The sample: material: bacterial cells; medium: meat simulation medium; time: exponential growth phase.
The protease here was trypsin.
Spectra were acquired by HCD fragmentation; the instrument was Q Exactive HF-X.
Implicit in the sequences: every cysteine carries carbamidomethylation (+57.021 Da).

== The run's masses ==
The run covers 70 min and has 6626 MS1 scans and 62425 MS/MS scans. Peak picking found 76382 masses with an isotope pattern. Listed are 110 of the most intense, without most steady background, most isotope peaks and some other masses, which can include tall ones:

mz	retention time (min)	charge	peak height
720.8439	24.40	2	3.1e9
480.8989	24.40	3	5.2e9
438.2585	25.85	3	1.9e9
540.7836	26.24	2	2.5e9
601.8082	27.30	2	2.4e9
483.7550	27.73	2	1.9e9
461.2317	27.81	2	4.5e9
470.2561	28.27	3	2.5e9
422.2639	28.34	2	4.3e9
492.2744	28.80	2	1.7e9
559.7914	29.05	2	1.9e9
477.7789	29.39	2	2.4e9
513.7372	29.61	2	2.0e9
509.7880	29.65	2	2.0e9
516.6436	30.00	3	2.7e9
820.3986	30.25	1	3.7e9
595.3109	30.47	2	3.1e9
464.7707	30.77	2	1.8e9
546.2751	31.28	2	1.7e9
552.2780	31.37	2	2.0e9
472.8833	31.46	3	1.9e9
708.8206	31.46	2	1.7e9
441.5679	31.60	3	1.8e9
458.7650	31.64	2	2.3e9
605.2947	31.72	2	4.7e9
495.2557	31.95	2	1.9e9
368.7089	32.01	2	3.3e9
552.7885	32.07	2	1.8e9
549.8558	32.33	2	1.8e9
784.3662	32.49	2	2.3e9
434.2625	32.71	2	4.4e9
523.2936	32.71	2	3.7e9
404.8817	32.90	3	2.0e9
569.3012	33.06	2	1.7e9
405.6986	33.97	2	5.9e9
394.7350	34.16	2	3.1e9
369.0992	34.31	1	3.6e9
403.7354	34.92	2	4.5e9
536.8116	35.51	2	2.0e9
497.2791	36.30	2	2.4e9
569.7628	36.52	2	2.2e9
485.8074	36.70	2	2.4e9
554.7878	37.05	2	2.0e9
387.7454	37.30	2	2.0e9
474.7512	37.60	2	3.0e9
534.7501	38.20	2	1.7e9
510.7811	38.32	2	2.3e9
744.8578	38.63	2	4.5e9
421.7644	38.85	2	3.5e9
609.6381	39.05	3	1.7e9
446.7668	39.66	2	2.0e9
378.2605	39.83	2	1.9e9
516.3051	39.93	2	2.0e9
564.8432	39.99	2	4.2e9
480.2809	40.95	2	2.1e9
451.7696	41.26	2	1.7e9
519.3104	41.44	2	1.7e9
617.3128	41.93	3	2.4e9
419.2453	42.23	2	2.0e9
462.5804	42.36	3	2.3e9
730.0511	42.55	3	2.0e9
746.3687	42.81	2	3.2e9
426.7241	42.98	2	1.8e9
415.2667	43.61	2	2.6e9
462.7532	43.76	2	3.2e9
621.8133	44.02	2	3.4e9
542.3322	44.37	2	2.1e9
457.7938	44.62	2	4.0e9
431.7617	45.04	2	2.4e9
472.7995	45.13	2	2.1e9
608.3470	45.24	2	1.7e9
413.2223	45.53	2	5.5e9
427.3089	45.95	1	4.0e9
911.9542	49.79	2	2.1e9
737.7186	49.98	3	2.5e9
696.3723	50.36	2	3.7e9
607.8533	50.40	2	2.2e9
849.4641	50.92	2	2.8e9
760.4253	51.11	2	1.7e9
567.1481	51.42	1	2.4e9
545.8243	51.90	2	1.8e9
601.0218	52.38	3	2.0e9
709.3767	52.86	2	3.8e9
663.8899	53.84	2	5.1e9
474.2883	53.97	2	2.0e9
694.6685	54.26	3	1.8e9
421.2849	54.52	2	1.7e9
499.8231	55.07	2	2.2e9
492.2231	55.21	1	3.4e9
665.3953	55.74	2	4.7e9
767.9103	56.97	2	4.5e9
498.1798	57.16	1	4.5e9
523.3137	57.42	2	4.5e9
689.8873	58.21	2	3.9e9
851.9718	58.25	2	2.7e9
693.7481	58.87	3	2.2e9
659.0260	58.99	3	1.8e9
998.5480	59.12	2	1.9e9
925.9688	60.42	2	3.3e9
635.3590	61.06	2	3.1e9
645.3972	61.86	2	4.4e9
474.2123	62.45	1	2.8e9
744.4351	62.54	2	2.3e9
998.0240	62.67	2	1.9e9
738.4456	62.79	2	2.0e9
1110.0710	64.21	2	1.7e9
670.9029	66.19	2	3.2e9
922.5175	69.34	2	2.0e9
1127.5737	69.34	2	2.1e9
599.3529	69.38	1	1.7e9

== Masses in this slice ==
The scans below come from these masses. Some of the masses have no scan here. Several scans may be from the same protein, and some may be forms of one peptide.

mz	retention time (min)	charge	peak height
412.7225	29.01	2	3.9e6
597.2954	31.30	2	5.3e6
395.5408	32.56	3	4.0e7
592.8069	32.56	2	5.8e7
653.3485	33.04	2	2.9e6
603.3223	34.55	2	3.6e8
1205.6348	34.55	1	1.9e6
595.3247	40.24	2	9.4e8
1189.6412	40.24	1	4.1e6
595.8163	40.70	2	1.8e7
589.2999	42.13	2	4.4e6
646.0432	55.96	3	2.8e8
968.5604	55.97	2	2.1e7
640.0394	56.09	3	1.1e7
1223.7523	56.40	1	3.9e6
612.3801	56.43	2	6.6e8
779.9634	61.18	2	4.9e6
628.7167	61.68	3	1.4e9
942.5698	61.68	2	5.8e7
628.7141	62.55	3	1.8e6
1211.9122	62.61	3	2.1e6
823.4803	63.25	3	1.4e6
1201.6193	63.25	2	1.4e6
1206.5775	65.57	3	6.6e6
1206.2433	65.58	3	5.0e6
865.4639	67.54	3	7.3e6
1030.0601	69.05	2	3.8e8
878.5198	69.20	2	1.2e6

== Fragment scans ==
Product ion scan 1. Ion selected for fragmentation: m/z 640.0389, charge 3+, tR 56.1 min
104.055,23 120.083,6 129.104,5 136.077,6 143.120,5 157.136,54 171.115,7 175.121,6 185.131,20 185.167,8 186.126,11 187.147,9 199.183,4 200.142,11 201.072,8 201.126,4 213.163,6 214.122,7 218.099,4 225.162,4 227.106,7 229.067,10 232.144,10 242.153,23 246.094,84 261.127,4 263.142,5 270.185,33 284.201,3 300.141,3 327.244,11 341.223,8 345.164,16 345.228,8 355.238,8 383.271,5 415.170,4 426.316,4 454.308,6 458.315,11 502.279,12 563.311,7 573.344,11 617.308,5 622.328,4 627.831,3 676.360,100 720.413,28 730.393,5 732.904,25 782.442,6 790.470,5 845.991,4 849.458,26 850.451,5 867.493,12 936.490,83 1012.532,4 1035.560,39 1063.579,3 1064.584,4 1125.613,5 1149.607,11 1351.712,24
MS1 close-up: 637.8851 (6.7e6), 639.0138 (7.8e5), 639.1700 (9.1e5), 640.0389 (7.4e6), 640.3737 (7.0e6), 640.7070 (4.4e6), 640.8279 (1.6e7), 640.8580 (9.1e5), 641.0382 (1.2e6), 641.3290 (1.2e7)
Top candidate: AIGLVIPELN[Ammonia-loss]GKLDGAAQR
Confidence: likely, 70%
Assigned peaks: {"175.121": "y1+", "502.279": "y5+", "617.308": "y6+", "730.393": "y7+", "1012.532": "y10+", "1125.613": "y11+", "563.311": "y11++", "627.831": "y12++", "1351.712": "y13+", "676.360": "y13++", "732.904": "y14++", "782.442": "y15++", "867.493": "y17++", "185.131": "b2+", "242.153": "b3+", "355.238": "b4+", "454.308": "b5+", "157.136": "a2+", "327.244": "a4+", "426.316": "a5+", "270.185": "int GLV", "284.201": "int IGL", "383.271": "int IGLV", "622.328": "int PELN[Ammonia-loss]GK"}

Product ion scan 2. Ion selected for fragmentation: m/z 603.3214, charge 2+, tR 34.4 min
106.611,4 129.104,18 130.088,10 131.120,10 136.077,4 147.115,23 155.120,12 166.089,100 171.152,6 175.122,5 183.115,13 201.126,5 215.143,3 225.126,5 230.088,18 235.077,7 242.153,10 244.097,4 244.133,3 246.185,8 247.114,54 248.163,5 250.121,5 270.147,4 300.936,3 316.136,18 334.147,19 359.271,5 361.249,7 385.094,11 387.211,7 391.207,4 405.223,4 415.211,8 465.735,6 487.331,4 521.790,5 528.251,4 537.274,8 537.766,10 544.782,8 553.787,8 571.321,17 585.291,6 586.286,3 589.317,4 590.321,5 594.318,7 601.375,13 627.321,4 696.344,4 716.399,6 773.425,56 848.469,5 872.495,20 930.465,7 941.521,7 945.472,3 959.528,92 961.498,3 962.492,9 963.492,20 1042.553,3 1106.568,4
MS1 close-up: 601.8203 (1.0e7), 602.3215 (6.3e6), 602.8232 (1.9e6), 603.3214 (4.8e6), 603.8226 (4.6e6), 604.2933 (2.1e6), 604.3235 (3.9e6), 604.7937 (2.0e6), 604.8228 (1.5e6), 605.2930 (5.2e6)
Top candidate: VM[Oxidation]SVGDNQLVK
Confidence: confident, 99%
Assigned peaks: {"147.115": "y1+", "246.185": "y2+", "359.271": "y3+", "487.331": "y4+", "601.375": "y5+", "716.399": "y6+", "773.425": "y7+", "872.495": "y8+", "959.528": "y9+", "1106.568": "y10+", "553.787": "y10++", "247.114": "b2+", "334.147": "b3+", "129.104": "y1-H2O+", "130.088": "y1-NH3+", "941.521": "y9-H2O+", "521.790": "y10-CH4SO++", "544.782": "y10-H2O++", "183.115": "b2-CH4SO+", "270.147": "b3-CH4SO+", "316.136": "b3-H2O+", "415.211": "b4-H2O+", "571.321": "prec-CH4SO++", "594.318": "prec-H2O++", "235.077": "int M[Oxidation]S", "242.153": "int QL", "244.133": "int SVG"}

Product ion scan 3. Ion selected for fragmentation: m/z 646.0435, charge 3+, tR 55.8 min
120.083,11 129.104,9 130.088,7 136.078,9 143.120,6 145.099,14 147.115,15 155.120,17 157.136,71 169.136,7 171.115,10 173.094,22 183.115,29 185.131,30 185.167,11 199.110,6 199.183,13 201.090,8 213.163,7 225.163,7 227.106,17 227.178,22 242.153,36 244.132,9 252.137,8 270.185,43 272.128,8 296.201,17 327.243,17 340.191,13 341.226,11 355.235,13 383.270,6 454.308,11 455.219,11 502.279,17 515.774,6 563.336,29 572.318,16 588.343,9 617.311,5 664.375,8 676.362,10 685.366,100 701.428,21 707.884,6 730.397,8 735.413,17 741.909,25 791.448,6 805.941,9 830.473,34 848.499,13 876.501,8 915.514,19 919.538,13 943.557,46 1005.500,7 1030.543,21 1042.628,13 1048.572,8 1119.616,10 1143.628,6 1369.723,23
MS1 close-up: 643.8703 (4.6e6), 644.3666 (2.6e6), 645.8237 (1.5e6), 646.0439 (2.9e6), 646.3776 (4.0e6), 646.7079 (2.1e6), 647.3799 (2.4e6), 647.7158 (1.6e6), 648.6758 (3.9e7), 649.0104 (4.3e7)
Top candidate: AIGLVIPELN[Deamidated]GKLDGAAQR
Confidence: confident, 99%
Assigned peaks: {"502.279": "y5+", "617.311": "y6+", "730.397": "y7+", "915.514": "y9+", "1030.543": "y10+", "515.774": "y10++", "1143.628": "y11+", "572.318": "y11++", "1369.723": "y13+", "685.366": "y13++", "741.909": "y14++", "791.448": "y15++", "876.501": "y17++", "185.131": "b2+", "242.153": "b3+", "355.235": "b4+", "454.308": "b5+", "676.362": "y13-H2O++", "157.136": "a2+", "327.243": "a4+", "143.120": "int IG-CO", "171.115": "int IG", "185.167": "int LV-CO", "199.110": "int PE-CO", "213.163": "int LV", "227.106": "int PE", "270.185": "int GLV", "340.191": "int IPE", "383.270": "int IGLV", "455.219": "int PELN[Deamidated]"}

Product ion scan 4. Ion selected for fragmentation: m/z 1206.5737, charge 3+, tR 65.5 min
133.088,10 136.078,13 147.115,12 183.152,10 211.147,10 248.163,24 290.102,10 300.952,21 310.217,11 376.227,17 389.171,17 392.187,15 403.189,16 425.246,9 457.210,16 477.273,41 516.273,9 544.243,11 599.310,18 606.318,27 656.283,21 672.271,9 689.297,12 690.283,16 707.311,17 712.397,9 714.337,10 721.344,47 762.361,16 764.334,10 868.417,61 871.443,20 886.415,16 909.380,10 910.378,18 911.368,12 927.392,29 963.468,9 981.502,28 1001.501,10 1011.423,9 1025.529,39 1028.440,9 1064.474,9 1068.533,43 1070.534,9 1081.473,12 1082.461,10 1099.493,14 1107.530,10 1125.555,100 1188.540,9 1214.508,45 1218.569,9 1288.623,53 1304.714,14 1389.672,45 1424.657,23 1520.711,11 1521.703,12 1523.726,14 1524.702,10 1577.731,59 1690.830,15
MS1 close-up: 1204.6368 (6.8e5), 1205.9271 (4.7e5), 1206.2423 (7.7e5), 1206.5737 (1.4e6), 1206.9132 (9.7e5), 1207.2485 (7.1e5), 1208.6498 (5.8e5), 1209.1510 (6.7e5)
Top candidate: AAANESYGYTADPIVSSDIIGMTYGSLFDETQTK at M+2
Confidence: confident, 99%
Assigned peaks: {"147.115": "y1+", "248.163": "y2+", "376.227": "y3+", "477.273": "y4+", "606.318": "y5+", "721.344": "y6+", "868.417": "y7+", "981.502": "y8+", "1068.533": "y9+", "1125.555": "y10+", "1288.623": "y11+", "1389.672": "y12+", "1520.711": "y13+", "1577.731": "y14+", "1690.830": "y15+", "457.210": "b5+", "544.243": "b6+", "707.311": "b7+", "764.334": "b8+", "927.392": "b9+", "1028.440": "b10+", "1099.493": "b11+", "1214.508": "b12+", "1424.657": "b14+", "1523.726": "b15+", "689.297": "b7-H2O+", "690.283": "b7-NH3+", "909.380": "b9-H2O+", "910.378": "b9-NH3+", "1011.423": "b10-NH3+", "1081.473": "b11-H2O+", "1082.461": "b11-NH3+", "183.152": "int PI-CO", "211.147": "int PI", "290.102": "int SSD", "310.217": "int PIV", "389.171": "int VSSD", "403.189": "int SSDI", "425.246": "int DPIV", "599.310": "int PIVSSD", "136.078": "Y immonium", "1521.703": "y13+ iso1"}

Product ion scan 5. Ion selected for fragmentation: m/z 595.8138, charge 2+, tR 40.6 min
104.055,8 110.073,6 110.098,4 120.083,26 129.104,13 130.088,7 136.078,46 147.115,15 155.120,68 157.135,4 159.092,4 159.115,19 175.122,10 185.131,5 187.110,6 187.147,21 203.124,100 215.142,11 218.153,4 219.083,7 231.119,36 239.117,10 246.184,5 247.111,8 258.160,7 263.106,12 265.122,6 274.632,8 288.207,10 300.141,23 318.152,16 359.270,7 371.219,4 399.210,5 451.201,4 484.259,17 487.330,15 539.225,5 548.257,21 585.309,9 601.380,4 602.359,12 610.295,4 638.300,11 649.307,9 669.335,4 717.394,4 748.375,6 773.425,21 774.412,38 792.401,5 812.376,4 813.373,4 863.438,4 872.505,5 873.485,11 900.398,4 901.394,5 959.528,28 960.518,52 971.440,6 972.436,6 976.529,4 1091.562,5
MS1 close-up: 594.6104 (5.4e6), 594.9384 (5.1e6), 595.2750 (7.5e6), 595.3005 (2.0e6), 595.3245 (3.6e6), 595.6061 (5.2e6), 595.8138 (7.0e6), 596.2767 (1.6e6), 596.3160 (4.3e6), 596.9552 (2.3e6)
Relative to scan 2, this peptide measures about 15.02 Da lighter. Recurring here: that scan's y1+, y2+, y3+ and y4+. Moved by the same mass: scan 2's y10+ to 1091.562.
Top candidate: VMSVGDN[Deamidated]QLVK
Confidence: confident, 98%
Assigned peaks: {"147.115": "y1+", "246.184": "y2+", "359.270": "y3+", "487.330": "y4+", "602.359": "y5+", "717.394": "y6+", "774.412": "y7+", "873.485": "y8+", "960.518": "y9+", "1091.562": "y10+", "231.119": "b2+", "318.152": "b3+", "129.104": "y1-H2O+", "130.088": "y1-NH3+", "300.141": "b3-H2O+", "399.210": "b4-H2O+", "203.124": "a2+", "159.115": "int SV-CO", "187.110": "int SV", "219.083": "int MS", "104.055": "M immonium"}

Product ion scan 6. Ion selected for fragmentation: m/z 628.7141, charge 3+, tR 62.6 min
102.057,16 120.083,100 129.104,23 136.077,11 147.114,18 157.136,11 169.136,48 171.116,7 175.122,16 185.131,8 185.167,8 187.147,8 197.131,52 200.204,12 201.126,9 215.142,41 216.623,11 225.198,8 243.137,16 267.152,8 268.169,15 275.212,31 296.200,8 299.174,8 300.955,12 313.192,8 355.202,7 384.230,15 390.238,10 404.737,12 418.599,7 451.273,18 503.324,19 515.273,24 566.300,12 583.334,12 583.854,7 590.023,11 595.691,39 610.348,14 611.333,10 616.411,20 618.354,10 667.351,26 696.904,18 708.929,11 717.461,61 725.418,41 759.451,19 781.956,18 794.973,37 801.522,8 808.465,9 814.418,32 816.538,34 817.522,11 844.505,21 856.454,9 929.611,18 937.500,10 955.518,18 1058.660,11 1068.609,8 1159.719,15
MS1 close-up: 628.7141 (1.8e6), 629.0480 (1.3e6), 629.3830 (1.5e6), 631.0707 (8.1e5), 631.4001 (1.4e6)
Top candidate: VPVATGSLTELVTILDKK
Confidence: confident, 99%
Assigned peaks: {"147.114": "y1+", "275.212": "y2+", "390.238": "y3+", "503.324": "y4+", "616.411": "y5+", "717.461": "y6+", "816.538": "y7+", "929.611": "y8+", "1058.660": "y9+", "1159.719": "y10+", "708.929": "y13++", "759.451": "y14++", "794.973": "y15++", "844.505": "y16++", "595.691": "y17+++", "197.131": "b2+", "296.200": "b3+", "725.418": "b8+", "955.518": "b10+", "1068.609": "b11+", "129.104": "y1-H2O+", "808.465": "b9-H2O+", "937.500": "b10-H2O+", "169.136": "a2+", "268.169": "int PVA", "102.057": "E immonium"}

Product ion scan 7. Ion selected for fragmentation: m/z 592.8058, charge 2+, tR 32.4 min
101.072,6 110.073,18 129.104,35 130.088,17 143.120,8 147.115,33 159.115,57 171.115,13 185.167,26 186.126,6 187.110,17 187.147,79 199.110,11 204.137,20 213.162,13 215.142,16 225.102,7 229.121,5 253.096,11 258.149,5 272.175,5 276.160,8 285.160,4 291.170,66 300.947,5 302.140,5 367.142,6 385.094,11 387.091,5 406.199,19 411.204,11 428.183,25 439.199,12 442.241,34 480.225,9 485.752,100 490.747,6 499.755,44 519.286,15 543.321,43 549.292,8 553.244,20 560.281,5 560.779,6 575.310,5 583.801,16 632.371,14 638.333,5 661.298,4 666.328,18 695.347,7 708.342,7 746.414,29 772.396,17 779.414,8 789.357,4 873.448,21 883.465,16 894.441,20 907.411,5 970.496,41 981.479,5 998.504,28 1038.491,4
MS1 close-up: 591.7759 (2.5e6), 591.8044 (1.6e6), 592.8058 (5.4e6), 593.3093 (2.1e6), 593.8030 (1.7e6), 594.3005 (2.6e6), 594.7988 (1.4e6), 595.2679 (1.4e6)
Top candidate: SVDHNILDSGK
Confidence: confident, 99%
Assigned peaks: {"147.115": "y1+", "204.137": "y2+", "291.170": "y3+", "406.199": "y4+", "519.286": "y5+", "632.371": "y6+", "746.414": "y7+", "442.241": "y8++", "998.504": "y9+", "499.755": "y9++", "549.292": "y10++", "187.110": "b2+", "302.140": "b3+", "439.199": "b4+", "553.244": "b5+", "666.328": "b6+", "779.414": "b7+", "894.441": "b8+", "981.479": "b9+", "1038.491": "b10+", "129.104": "y1-H2O+", "130.088": "y1-NH3+", "186.126": "y2-H2O+", "490.747": "y9-H2O++", "159.115": "a2+", "411.204": "a4+", "638.333": "a6+", "583.801": "prec-H2O++", "225.102": "int DH-CO", "229.121": "int LD", "253.096": "int DH", "367.142": "int DHN", "480.225": "int DHNI", "110.073": "H immonium"}

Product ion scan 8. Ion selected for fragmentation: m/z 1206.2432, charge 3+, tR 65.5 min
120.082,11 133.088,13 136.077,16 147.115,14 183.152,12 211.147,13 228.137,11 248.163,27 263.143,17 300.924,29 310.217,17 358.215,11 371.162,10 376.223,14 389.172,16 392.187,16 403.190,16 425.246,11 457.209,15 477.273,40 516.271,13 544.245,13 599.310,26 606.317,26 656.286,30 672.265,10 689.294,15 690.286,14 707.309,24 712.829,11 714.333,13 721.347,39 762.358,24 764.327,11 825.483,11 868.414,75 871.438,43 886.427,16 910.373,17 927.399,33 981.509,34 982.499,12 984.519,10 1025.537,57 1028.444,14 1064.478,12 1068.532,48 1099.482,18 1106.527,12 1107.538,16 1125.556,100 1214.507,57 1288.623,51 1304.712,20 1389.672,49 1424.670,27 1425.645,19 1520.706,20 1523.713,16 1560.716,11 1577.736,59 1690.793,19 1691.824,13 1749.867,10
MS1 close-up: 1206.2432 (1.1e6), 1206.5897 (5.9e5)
Top candidate: AAANESYGYTADPIVSSDIIGMTYGSLFDETQTK at M+1
Confidence: confident, 99%
Assigned peaks: {"147.115": "y1+", "248.163": "y2+", "376.223": "y3+", "477.273": "y4+", "606.317": "y5+", "721.347": "y6+", "868.414": "y7+", "981.509": "y8+", "1068.532": "y9+", "1125.556": "y10+", "1288.623": "y11+", "1389.672": "y12+", "1520.706": "y13+", "1577.736": "y14+", "457.209": "b5+", "544.245": "b6+", "707.309": "b7+", "764.327": "b8+", "927.399": "b9+", "1028.444": "b10+", "1099.482": "b11+", "1214.507": "b12+", "1523.713": "b15+", "358.215": "y3-H2O+", "1107.538": "y10-H2O+", "1560.716": "y14-NH3+", "689.294": "b7-H2O+", "690.286": "b7-NH3+", "910.373": "b9-NH3+", "183.152": "int PI-CO", "211.147": "int PI", "310.217": "int PIV", "389.172": "int VSSD", "403.190": "int SSDI", "425.246": "int DPIV", "599.310": "int PIVSSD", "120.082": "F immonium", "136.077": "Y immonium"}

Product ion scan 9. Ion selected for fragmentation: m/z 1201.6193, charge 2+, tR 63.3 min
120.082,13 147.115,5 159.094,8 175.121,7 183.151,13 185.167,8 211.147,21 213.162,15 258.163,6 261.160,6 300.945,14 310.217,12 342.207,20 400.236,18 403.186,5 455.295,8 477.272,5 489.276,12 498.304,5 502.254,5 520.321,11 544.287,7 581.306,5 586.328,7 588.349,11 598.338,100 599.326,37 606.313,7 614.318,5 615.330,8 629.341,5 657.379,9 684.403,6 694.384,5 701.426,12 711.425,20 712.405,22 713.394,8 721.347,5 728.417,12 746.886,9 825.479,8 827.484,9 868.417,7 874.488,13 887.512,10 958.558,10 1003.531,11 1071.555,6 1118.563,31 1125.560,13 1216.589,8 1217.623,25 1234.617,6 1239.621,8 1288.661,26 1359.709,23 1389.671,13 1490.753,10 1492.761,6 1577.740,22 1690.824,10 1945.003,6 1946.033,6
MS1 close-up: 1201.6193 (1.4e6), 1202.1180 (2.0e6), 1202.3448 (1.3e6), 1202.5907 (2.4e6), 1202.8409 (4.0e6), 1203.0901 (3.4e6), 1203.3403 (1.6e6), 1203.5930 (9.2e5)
Top candidate: PIVSSDIIGMTYGSLFDETQTK
Confidence: probable, 90%
Assigned peaks: {"147.115": "y1+", "477.272": "y4+", "606.313": "y5+", "721.347": "y6+", "868.417": "y7+", "1125.560": "y10+", "1389.671": "y12+", "1577.740": "y14+", "1690.824": "y15+", "211.147": "b2+", "310.217": "b3+", "825.479": "b8+", "581.306": "b6-H2O+", "694.384": "b7-H2O+", "183.151": "a2+", "120.082": "F immonium"}

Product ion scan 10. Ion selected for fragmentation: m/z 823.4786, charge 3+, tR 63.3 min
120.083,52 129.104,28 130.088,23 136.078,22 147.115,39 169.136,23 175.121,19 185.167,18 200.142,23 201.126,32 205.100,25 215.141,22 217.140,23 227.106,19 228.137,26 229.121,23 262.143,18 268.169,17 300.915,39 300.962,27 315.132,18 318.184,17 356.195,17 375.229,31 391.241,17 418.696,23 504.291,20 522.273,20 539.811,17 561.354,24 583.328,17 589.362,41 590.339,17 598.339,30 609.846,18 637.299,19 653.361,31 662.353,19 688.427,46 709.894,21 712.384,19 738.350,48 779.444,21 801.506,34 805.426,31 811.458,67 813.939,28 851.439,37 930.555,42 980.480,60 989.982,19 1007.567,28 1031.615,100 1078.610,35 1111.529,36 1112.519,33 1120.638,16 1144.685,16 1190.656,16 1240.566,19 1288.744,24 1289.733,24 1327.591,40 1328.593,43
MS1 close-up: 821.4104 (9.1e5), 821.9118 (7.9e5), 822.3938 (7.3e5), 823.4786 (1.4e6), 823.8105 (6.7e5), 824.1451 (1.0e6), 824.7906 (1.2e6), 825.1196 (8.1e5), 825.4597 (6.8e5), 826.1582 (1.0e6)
Top candidate: LDGAAQRVPVATGSLTELVTILDK at M+1
Confidence: confident, 99%
Assigned peaks: {"147.115": "y1+", "262.143": "y2+", "375.229": "y3+", "589.362": "y5+", "688.427": "y6+", "801.506": "y7+", "930.555": "y8+", "1031.615": "y9+", "1144.685": "y10+", "1288.744": "y12+", "229.121": "b2+", "712.384": "b7+", "811.458": "b8+", "1007.567": "b10+", "504.291": "b10++", "1078.610": "b11+", "539.811": "b11++", "590.339": "b12++", "662.353": "b14++", "129.104": "y1-H2O+", "130.088": "y1-NH3+", "609.846": "b13-H2O++", "653.361": "b14-H2O++", "709.894": "b15-H2O++", "201.126": "a2+", "268.169": "int PVA", "315.132": "int DGAA"}

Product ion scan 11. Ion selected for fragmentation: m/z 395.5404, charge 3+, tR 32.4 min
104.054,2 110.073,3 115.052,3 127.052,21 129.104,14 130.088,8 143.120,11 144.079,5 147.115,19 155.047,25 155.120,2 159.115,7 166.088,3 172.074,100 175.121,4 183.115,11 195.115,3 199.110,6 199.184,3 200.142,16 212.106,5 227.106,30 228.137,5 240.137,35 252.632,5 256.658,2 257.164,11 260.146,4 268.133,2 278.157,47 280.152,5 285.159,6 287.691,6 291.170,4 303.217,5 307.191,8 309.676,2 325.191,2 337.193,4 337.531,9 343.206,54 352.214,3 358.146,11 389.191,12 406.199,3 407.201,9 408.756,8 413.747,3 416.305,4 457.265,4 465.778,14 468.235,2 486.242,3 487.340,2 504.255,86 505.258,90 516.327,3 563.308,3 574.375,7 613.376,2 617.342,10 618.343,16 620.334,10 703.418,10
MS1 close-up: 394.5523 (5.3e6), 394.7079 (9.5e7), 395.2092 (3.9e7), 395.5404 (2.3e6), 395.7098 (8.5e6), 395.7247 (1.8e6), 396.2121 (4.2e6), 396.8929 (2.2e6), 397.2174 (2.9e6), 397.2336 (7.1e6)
The same neutral mass as scan 7, in a different charge state and at about the same time. Recurring here: that scan's y1+, y3+ and y4+.
Top candidate: SVDHNILDSGK
Confidence: probable, 90%
Assigned peaks: {"147.115": "y1+", "291.170": "y3+", "406.199": "y4+", "260.146": "y5++", "130.088": "y1-NH3+", "159.115": "a2+", "110.073": "H immonium"}

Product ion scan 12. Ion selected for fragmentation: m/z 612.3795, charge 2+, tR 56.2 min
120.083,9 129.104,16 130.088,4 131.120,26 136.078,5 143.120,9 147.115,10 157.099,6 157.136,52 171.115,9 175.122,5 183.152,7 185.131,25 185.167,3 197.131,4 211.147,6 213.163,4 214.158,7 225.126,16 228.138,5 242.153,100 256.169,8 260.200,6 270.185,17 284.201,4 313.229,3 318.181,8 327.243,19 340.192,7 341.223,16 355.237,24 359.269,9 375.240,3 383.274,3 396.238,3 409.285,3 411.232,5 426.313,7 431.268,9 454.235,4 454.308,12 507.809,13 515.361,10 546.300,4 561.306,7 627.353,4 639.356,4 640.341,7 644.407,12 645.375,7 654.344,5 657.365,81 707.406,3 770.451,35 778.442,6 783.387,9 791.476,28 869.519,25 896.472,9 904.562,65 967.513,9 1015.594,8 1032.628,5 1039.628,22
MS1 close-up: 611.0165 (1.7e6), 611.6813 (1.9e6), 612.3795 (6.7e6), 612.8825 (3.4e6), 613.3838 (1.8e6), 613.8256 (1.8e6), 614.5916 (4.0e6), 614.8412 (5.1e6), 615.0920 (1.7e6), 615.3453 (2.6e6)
Compared with scan 3, the neutral mass is about 712.36 Da lighter. Shared peaks include that scan's b2+, b3+, b4+ and b5+. Moved by the same mass: scan 3's y10+ to 318.181 (y3+ here), y11+ to 431.268 (y4+ here), y13+ to 657.365 (y6+ here).
Top candidate: AIGLVIPELNGK
Confidence: confident, 99%
Assigned peaks: {"147.115": "y1+", "318.181": "y3+", "431.268": "y4+", "657.365": "y6+", "770.451": "y7+", "869.519": "y8+", "1039.628": "y10+", "185.131": "b2+", "242.153": "b3+", "355.237": "b4+", "454.308": "b5+", "129.104": "y1-H2O+", "130.088": "y1-NH3+", "639.356": "y6-H2O+", "640.341": "y6-NH3+", "157.136": "a2+", "214.158": "a3+", "327.243": "a4+", "426.313": "a5+", "143.120": "int IG-CO", "171.115": "int IG", "183.152": "int IP-CO", "185.167": "int LV-CO", "211.147": "int IP", "213.163": "int LV", "228.138": "int LN", "270.185": "int GLV", "284.201": "int IGL", "340.192": "int IPE", "454.235": "int PELN"}
Looks chimeric with: GVVALEQFGFR, 2+, precursor 611.84. Ions: b2+ 157.099, y1+ 175.122, b3+ 256.169, y5+ 654.344, y6+ 783.387, y7+ 896.472, y8+ 967.513

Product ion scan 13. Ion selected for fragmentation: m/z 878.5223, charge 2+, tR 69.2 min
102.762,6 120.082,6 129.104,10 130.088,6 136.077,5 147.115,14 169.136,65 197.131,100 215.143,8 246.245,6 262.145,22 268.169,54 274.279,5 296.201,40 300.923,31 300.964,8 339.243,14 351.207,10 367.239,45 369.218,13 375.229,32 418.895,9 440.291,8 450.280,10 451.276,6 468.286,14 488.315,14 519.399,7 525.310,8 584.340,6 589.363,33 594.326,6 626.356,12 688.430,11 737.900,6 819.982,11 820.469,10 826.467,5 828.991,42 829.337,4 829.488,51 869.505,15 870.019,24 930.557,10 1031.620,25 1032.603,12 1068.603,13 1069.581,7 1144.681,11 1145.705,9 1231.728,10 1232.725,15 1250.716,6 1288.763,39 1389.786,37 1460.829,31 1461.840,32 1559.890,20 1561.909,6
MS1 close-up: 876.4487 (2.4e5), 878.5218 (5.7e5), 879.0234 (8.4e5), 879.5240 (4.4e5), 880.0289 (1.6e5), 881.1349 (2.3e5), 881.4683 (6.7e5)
Compared with scan 6, the neutral mass is about 128.09 Da lighter. The peaks in common include scan 6's b2+, b3+, b11+ and y1+. Shifted by that mass: scan 6's y3+ to 262.145 (y2+ here), y4+ to 375.229 (y3+ here), y5+ to 488.315 (y4+ here), y6+ to 589.363 (y5+ here), y9+ to 930.557 (y8+ here).
Top candidate: VPVATGSLTELVTILDK
Confidence: confident, 99%
Assigned peaks: {"147.115": "y1+", "262.145": "y2+", "375.229": "y3+", "488.315": "y4+", "589.363": "y5+", "688.430": "y6+", "930.557": "y8+", "1031.620": "y9+", "1144.681": "y10+", "1231.728": "y11+", "1288.763": "y12+", "1389.786": "y13+", "1460.829": "y14+", "1559.890": "y15+", "828.991": "y16++", "197.131": "b2+", "296.201": "b3+", "367.239": "b4+", "468.286": "b5+", "525.310": "b6+", "826.467": "b9+", "1068.603": "b11+", "129.104": "y1-H2O+", "130.088": "y1-NH3+", "819.982": "y16-H2O++", "820.469": "y16-NH3++", "450.280": "b5-H2O+", "594.326": "b7-H2O+", "1250.716": "b13-H2O+", "169.136": "a2+", "339.243": "a4+", "440.291": "a5+", "869.505": "prec-H2O++", "870.019": "prec-NH3++", "215.143": "int LT", "268.169": "int PVA", "369.218": "int PVAT", "829.488": "y16++ iso1", "1232.725": "y11+ iso1", "1461.840": "y14+ iso1"}

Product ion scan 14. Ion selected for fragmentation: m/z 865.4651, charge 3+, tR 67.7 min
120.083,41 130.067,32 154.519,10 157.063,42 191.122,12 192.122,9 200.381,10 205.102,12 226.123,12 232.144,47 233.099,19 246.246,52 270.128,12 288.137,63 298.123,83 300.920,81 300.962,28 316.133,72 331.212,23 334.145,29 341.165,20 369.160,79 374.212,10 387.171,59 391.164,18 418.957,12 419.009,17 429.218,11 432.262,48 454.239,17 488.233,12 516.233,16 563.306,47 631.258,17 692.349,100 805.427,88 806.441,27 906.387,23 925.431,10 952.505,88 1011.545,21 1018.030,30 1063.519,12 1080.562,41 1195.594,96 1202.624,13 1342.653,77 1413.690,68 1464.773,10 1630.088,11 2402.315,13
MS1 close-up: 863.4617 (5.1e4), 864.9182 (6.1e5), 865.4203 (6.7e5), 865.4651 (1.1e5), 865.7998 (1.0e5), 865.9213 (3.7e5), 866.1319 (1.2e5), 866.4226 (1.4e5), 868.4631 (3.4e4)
Top candidate: no reliable match

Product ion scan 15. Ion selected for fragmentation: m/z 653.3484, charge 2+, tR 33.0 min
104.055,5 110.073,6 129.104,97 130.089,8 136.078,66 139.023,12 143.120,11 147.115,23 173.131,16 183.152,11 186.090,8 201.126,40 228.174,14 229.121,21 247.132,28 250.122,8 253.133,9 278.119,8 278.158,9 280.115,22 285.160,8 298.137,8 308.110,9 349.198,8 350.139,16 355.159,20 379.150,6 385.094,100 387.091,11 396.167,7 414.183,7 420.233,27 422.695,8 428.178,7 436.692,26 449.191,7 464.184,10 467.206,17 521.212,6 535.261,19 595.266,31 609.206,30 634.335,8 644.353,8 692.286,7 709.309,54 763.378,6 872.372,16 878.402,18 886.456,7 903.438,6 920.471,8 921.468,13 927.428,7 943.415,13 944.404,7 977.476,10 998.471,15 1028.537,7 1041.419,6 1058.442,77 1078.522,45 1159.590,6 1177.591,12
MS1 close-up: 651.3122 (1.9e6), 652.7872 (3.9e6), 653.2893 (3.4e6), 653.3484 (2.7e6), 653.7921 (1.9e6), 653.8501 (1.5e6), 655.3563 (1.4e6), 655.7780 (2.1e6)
Top candidate: KVTVDEVN[Deamidated]AAMK
Confidence: confident, 99%
Assigned peaks: {"147.115": "y1+", "278.158": "y2+", "349.198": "y3+", "420.233": "y4+", "535.261": "y5+", "634.335": "y6+", "763.378": "y7+", "878.402": "y8+", "977.476": "y9+", "1078.522": "y10+", "1177.591": "y11+", "228.174": "b2+", "886.456": "b8+", "1028.537": "b10+", "1159.590": "b11+", "129.104": "y1-H2O+", "130.089": "y1-NH3+", "104.055": "M immonium"}

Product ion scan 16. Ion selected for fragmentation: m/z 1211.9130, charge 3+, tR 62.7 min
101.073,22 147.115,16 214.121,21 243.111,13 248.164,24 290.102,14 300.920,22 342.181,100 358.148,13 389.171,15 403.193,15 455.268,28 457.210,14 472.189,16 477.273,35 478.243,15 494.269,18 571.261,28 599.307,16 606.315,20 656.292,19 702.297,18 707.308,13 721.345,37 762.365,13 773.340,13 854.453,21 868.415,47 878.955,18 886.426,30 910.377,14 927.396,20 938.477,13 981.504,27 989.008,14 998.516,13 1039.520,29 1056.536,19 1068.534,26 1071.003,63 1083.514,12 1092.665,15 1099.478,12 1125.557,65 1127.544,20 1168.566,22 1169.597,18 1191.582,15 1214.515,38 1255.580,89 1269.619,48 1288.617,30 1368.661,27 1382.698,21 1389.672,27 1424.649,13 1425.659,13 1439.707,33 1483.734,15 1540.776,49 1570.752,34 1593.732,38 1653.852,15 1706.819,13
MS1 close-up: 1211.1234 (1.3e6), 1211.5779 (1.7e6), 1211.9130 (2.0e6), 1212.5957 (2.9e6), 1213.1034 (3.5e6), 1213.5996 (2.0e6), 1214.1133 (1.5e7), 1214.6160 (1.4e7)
Top candidate: AAANESYGYTADPIVSSDIIGM[Oxidation]TYGSLFDETQTK at M+2
Confidence: confident, 99%
Assigned peaks: {"147.115": "y1+", "248.164": "y2+", "477.273": "y4+", "606.315": "y5+", "721.345": "y6+", "868.415": "y7+", "981.504": "y8+", "1068.534": "y9+", "1125.557": "y10+", "1288.617": "y11+", "1389.672": "y12+", "1593.732": "y14+", "1706.819": "y15+", "214.121": "b3+", "457.210": "b5+", "707.308": "b7+", "927.396": "b9+", "1099.478": "b11+", "1214.515": "b12+", "1424.649": "b14+", "910.377": "b9-NH3+", "290.102": "int SSD", "389.171": "int VSSD", "599.307": "int PIVSSD", "101.073": "Q immonium", "1425.659": "b14+ iso1"}

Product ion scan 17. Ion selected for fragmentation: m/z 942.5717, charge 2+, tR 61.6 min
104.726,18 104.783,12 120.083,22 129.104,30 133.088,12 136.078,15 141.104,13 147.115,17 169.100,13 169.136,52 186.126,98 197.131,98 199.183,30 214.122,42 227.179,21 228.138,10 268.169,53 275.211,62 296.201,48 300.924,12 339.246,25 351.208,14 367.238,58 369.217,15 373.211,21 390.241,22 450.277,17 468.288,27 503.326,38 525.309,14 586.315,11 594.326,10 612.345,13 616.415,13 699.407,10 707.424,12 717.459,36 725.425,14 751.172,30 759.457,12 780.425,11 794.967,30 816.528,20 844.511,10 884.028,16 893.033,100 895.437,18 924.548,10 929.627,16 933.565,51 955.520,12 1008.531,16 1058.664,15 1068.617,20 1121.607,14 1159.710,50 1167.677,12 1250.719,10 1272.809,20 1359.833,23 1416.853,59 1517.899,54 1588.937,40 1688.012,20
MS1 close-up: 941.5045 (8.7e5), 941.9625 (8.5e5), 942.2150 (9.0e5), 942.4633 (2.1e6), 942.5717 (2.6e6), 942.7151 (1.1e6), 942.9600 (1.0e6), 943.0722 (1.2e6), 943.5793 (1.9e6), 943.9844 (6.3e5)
The same neutral mass as scan 6, in a different charge state. Shared peaks include that scan's y5+, y6+, y7+, y9+, y10+, y14++, y15++ and y16++.
Top candidate: VPVATGSLTELVTILDKK
Confidence: confident, 99%
Assigned peaks: {"147.115": "y1+", "275.211": "y2+", "390.241": "y3+", "503.326": "y4+", "616.415": "y5+", "717.459": "y6+", "816.528": "y7+", "1058.664": "y9+", "1159.710": "y10+", "1359.833": "y12+", "1416.853": "y13+", "1517.899": "y14+", "759.457": "y14++", "1588.937": "y15+", "794.967": "y15++", "1688.012": "y16+", "844.511": "y16++", "893.033": "y17++", "197.131": "b2+", "296.201": "b3+", "367.238": "b4+", "468.288": "b5+", "525.309": "b6+", "612.345": "b7+", "725.425": "b8+", "955.520": "b10+", "1068.617": "b11+", "1167.677": "b12+", "129.104": "y1-H2O+", "373.211": "y3-NH3+", "884.028": "y17-H2O++", "450.277": "b5-H2O+", "707.424": "b8-H2O+", "1250.719": "b13-H2O+", "169.136": "a2+", "339.246": "a4+", "933.565": "prec-H2O++", "199.183": "int IL-CO", "227.179": "int IL", "268.169": "int PVA", "369.217": "int PVAT"}

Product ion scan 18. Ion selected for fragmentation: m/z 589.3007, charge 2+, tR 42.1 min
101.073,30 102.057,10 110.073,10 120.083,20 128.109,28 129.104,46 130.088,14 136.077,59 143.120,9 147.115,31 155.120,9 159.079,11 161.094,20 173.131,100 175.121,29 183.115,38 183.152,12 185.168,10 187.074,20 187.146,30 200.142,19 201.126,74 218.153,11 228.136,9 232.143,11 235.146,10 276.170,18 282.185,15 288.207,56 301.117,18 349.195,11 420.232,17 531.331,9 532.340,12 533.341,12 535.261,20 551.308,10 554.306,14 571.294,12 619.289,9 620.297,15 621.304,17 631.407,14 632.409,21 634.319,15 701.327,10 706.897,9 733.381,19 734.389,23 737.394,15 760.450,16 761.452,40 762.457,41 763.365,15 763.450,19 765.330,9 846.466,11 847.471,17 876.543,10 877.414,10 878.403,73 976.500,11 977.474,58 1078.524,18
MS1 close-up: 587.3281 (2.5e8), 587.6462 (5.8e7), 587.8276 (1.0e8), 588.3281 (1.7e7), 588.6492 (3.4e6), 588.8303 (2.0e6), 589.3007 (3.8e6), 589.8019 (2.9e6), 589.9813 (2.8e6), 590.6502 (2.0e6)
Against scan 15, this peptide measures about 128.10 Da lighter. Recurring here: scan 15's y1+, y3+, y4+, y5+, y8+, y9+ and y10+.
Top candidate: VTVDEVN[Deamidated]AAMK
Confidence: confident, 98%
Assigned peaks: {"147.115": "y1+", "349.195": "y3+", "420.232": "y4+", "535.261": "y5+", "878.403": "y8+", "977.474": "y9+", "1078.524": "y10+", "201.126": "b2+", "129.104": "y1-H2O+", "130.088": "y1-NH3+", "183.115": "b2-H2O+", "282.185": "b3-H2O+", "173.131": "a2+", "102.057": "E immonium"}

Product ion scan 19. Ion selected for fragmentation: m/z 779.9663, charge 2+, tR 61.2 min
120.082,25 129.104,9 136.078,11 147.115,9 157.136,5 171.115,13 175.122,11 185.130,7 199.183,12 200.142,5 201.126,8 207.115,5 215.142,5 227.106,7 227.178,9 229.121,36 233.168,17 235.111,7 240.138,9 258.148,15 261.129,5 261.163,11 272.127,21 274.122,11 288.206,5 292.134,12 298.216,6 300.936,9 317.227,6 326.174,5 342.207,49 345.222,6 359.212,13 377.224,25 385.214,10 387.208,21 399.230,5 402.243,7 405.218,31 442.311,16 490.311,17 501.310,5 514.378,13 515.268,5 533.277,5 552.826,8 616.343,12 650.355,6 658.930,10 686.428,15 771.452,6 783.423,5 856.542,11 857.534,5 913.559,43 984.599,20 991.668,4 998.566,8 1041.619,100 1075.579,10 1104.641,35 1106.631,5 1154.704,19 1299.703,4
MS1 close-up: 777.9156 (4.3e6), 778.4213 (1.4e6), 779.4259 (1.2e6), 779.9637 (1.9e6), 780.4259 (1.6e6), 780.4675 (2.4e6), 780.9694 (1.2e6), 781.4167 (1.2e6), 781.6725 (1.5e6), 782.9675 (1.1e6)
Top candidate: IGSFIGAGGLGDIIIR
Confidence: confident, 99%
Assigned peaks: {"175.122": "y1+", "288.206": "y2+", "514.378": "y4+", "686.428": "y6+", "856.542": "y8+", "913.559": "y9+", "984.599": "y10+", "1041.619": "y11+", "1154.704": "y12+", "171.115": "b2+", "258.148": "b3+", "405.218": "b4+", "240.138": "b3-H2O+", "387.208": "b4-H2O+", "377.224": "a4+", "771.452": "prec-NH3++", "199.183": "int II-CO", "201.126": "int DI-CO", "207.115": "int SF-CO", "227.178": "int II", "229.121": "int DI", "233.168": "int FI-CO", "235.111": "int SF", "261.163": "int FI", "274.122": "int GSF-H2O", "292.134": "int GSF", "342.207": "int DII", "399.230": "int LGDI", "120.082": "F immonium"}

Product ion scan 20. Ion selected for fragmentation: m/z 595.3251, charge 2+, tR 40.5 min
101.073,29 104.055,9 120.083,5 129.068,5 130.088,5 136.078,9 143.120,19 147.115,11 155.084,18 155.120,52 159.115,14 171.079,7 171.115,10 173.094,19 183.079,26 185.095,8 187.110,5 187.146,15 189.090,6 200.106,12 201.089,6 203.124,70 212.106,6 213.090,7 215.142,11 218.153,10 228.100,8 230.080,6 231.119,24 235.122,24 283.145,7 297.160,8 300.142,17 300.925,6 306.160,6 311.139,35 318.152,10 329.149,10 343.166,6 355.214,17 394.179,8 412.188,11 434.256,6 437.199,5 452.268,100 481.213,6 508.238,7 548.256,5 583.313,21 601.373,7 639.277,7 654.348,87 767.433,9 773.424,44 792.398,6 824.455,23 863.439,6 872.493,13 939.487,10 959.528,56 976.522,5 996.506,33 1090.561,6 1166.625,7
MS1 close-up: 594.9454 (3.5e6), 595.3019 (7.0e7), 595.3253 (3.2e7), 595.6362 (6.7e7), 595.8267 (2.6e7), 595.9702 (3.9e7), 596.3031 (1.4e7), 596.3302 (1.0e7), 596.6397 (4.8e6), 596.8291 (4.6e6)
Against scan 5, the neutral mass is about 0.98 Da lighter. Recurring here: scan 5's b2+, b3+ and y1+. Shifted by that mass: scan 5's y5+ to 601.373, y7+ to 773.424, y8+ to 872.493, y9+ to 959.528, y10+ to 1090.561.
Top candidate: VMSVGDNQLVK
Confidence: confident, 99%
Assigned peaks: {"147.115": "y1+", "601.373": "y5+", "773.424": "y7+", "872.493": "y8+", "959.528": "y9+", "1090.561": "y10+", "231.119": "b2+", "318.152": "b3+", "130.088": "y1-NH3+", "300.142": "b3-H2O+", "203.124": "a2+", "101.073": "Q immonium", "104.055": "M immonium"}
Looks chimeric with: EAQTSTGLGDGIAMPHAK, 3+, precursor 595.30. Ions: b2+ 201.089, y2+ 218.153, b3+ 329.149, y3+ 355.214, y4+ 452.268, y5+ 583.313, y6+ 654.348, y7+ 767.433, y8+ 824.455, y9+ 939.487, y10+ 996.506

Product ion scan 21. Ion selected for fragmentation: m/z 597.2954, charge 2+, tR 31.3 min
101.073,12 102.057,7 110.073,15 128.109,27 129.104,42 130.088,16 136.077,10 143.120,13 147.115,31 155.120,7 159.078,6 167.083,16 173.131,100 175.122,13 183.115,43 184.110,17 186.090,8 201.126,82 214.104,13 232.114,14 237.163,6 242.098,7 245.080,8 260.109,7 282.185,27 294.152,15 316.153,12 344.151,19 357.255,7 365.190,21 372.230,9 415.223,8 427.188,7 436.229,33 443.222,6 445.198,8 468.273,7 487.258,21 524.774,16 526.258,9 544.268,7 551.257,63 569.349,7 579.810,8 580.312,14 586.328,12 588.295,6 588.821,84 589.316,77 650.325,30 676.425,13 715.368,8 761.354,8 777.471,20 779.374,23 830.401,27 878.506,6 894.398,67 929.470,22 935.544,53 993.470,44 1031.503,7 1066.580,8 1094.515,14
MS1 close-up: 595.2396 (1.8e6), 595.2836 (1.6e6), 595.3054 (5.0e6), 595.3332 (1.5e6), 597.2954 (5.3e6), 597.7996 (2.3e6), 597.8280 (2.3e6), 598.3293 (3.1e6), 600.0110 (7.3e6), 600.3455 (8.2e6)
Against scan 18, this peptide measures about 15.99 Da heavier. The peaks in common include scan 18's b2+ and y1+. Moved by the same mass: that scan's y3+ to 365.190, y4+ to 436.229, y5+ to 551.257, y8+ to 894.398, y9+ to 993.470.
Top candidate: VTVDEVN[Deamidated]AAM[Oxidation]K
Confidence: confident, 99%
Assigned peaks: {"147.115": "y1+", "294.152": "y2+", "365.190": "y3+", "436.229": "y4+", "551.257": "y5+", "650.325": "y6+", "779.374": "y7+", "894.398": "y8+", "993.470": "y9+", "1094.515": "y10+", "201.126": "b2+", "415.223": "b4+", "544.268": "b5+", "129.104": "y1-H2O+", "130.088": "y1-NH3+", "372.230": "y4-CH4SO+", "487.258": "y5-CH4SO+", "586.328": "y6-CH4SO+", "715.368": "y7-CH4SO+", "761.354": "y7-H2O+", "830.401": "y8-CH4SO+", "929.470": "y9-CH4SO+", "183.115": "b2-H2O+", "282.185": "b3-H2O+", "526.258": "b5-H2O+", "173.131": "a2+", "588.295": "prec-H2O++", "245.080": "int DE", "316.153": "int TVD", "344.151": "int VDE", "443.222": "int VDEV", "445.198": "int TVDE", "102.057": "E immonium"}

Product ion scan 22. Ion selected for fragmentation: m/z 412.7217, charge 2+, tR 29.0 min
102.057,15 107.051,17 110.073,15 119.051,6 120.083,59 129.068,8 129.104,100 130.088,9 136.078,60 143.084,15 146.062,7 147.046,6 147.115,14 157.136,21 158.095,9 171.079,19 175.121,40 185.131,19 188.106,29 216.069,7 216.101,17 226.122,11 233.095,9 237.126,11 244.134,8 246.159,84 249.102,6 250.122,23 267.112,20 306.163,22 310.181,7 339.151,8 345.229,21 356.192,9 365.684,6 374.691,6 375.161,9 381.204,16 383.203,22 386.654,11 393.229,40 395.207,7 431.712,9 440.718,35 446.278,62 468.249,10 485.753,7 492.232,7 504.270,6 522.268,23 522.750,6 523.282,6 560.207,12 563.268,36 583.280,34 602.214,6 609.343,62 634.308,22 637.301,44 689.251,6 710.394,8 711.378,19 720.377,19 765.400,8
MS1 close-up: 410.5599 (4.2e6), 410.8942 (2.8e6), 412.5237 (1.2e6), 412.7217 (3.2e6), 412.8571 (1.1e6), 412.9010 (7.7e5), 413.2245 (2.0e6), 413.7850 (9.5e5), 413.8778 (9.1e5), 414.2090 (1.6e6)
Top candidate: NTYTGIR
Confidence: probable, 90%
Assigned peaks: {"175.121": "y1+", "345.229": "y3+", "446.278": "y4+", "609.343": "y5+", "710.394": "y6+", "216.101": "b2+", "158.095": "y1-NH3+", "188.106": "a2+", "136.078": "Y immonium"}

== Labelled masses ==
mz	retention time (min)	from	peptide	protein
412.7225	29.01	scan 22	NTYTGIR	ABC transporter permease (A0AAW9K700)
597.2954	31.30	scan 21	VTVDEVN[Deamidated]AAM[Oxidation]K	gap
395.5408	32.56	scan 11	SVDHNILDSGK	ABC transporter permease (A0AAW9K700)
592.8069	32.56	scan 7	SVDHNILDSGK	ABC transporter permease (A0AAW9K700)
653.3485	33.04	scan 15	KVTVDEVN[Deamidated]AAMK	gap
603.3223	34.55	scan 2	VM[Oxidation]SVGDNQLVK	gap
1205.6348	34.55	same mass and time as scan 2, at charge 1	VM[Oxidation]SVGDNQLVK	gap
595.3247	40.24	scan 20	VMSVGDNQLVK	gap
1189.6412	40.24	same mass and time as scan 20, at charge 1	VMSVGDNQLVK	gap
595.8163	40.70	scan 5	VMSVGDN[Deamidated]QLVK	gap
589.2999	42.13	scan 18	VTVDEVN[Deamidated]AAMK	gap
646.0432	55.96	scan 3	AIGLVIPELN[Deamidated]GKLDGAAQR	gap
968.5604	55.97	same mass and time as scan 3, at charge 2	AIGLVIPELN[Deamidated]GKLDGAAQR	gap
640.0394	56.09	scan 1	AIGLVIPELN[Ammonia-loss]GKLDGAAQR (uncertain)	gap, if the peptide is right
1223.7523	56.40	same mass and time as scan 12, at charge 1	AIGLVIPELNGK	gap
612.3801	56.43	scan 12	AIGLVIPELNGK	gap
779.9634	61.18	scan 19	IGSFIGAGGLGDIIIR	ABC transporter permease (A0AAW9K700)
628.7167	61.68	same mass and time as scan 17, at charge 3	VPVATGSLTELVTILDKK	gap
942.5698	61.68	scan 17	VPVATGSLTELVTILDKK	gap
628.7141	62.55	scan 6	VPVATGSLTELVTILDKK	gap
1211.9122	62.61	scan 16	AAANESYGYTADPIVSSDIIGM[Oxidation]TYGSLFDETQTK at M+2	gap
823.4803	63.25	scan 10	LDGAAQRVPVATGSLTELVTILDK at M+1	gap
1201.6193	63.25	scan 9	PIVSSDIIGMTYGSLFDETQTK	gap
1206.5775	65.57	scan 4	AAANESYGYTADPIVSSDIIGMTYGSLFDETQTK at M+2	gap
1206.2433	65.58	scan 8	AAANESYGYTADPIVSSDIIGMTYGSLFDETQTK at M+1	gap
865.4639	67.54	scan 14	unknown	-
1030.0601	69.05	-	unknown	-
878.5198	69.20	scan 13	VPVATGSLTELVTILDK	gap

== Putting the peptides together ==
- Scans 2, 3, 4, 5, 6, 8, 9, 10, 12, 13, 15, 16, 17, 18, 20 and 21: 10 peptides of Glyceraldehyde-3-phosphate dehydrogenase (gap, A0AAW9JVP1). These scans cover residues 216-308 of its 335 residues. Scan 1 may belong here too.
- Scans 7, 11, 19 and 22: 3 peptides of ABC transporter permease (RAK27_17105, A0AAW9K700). These scans cover residues 105-122 and 161-176 of its 219 residues.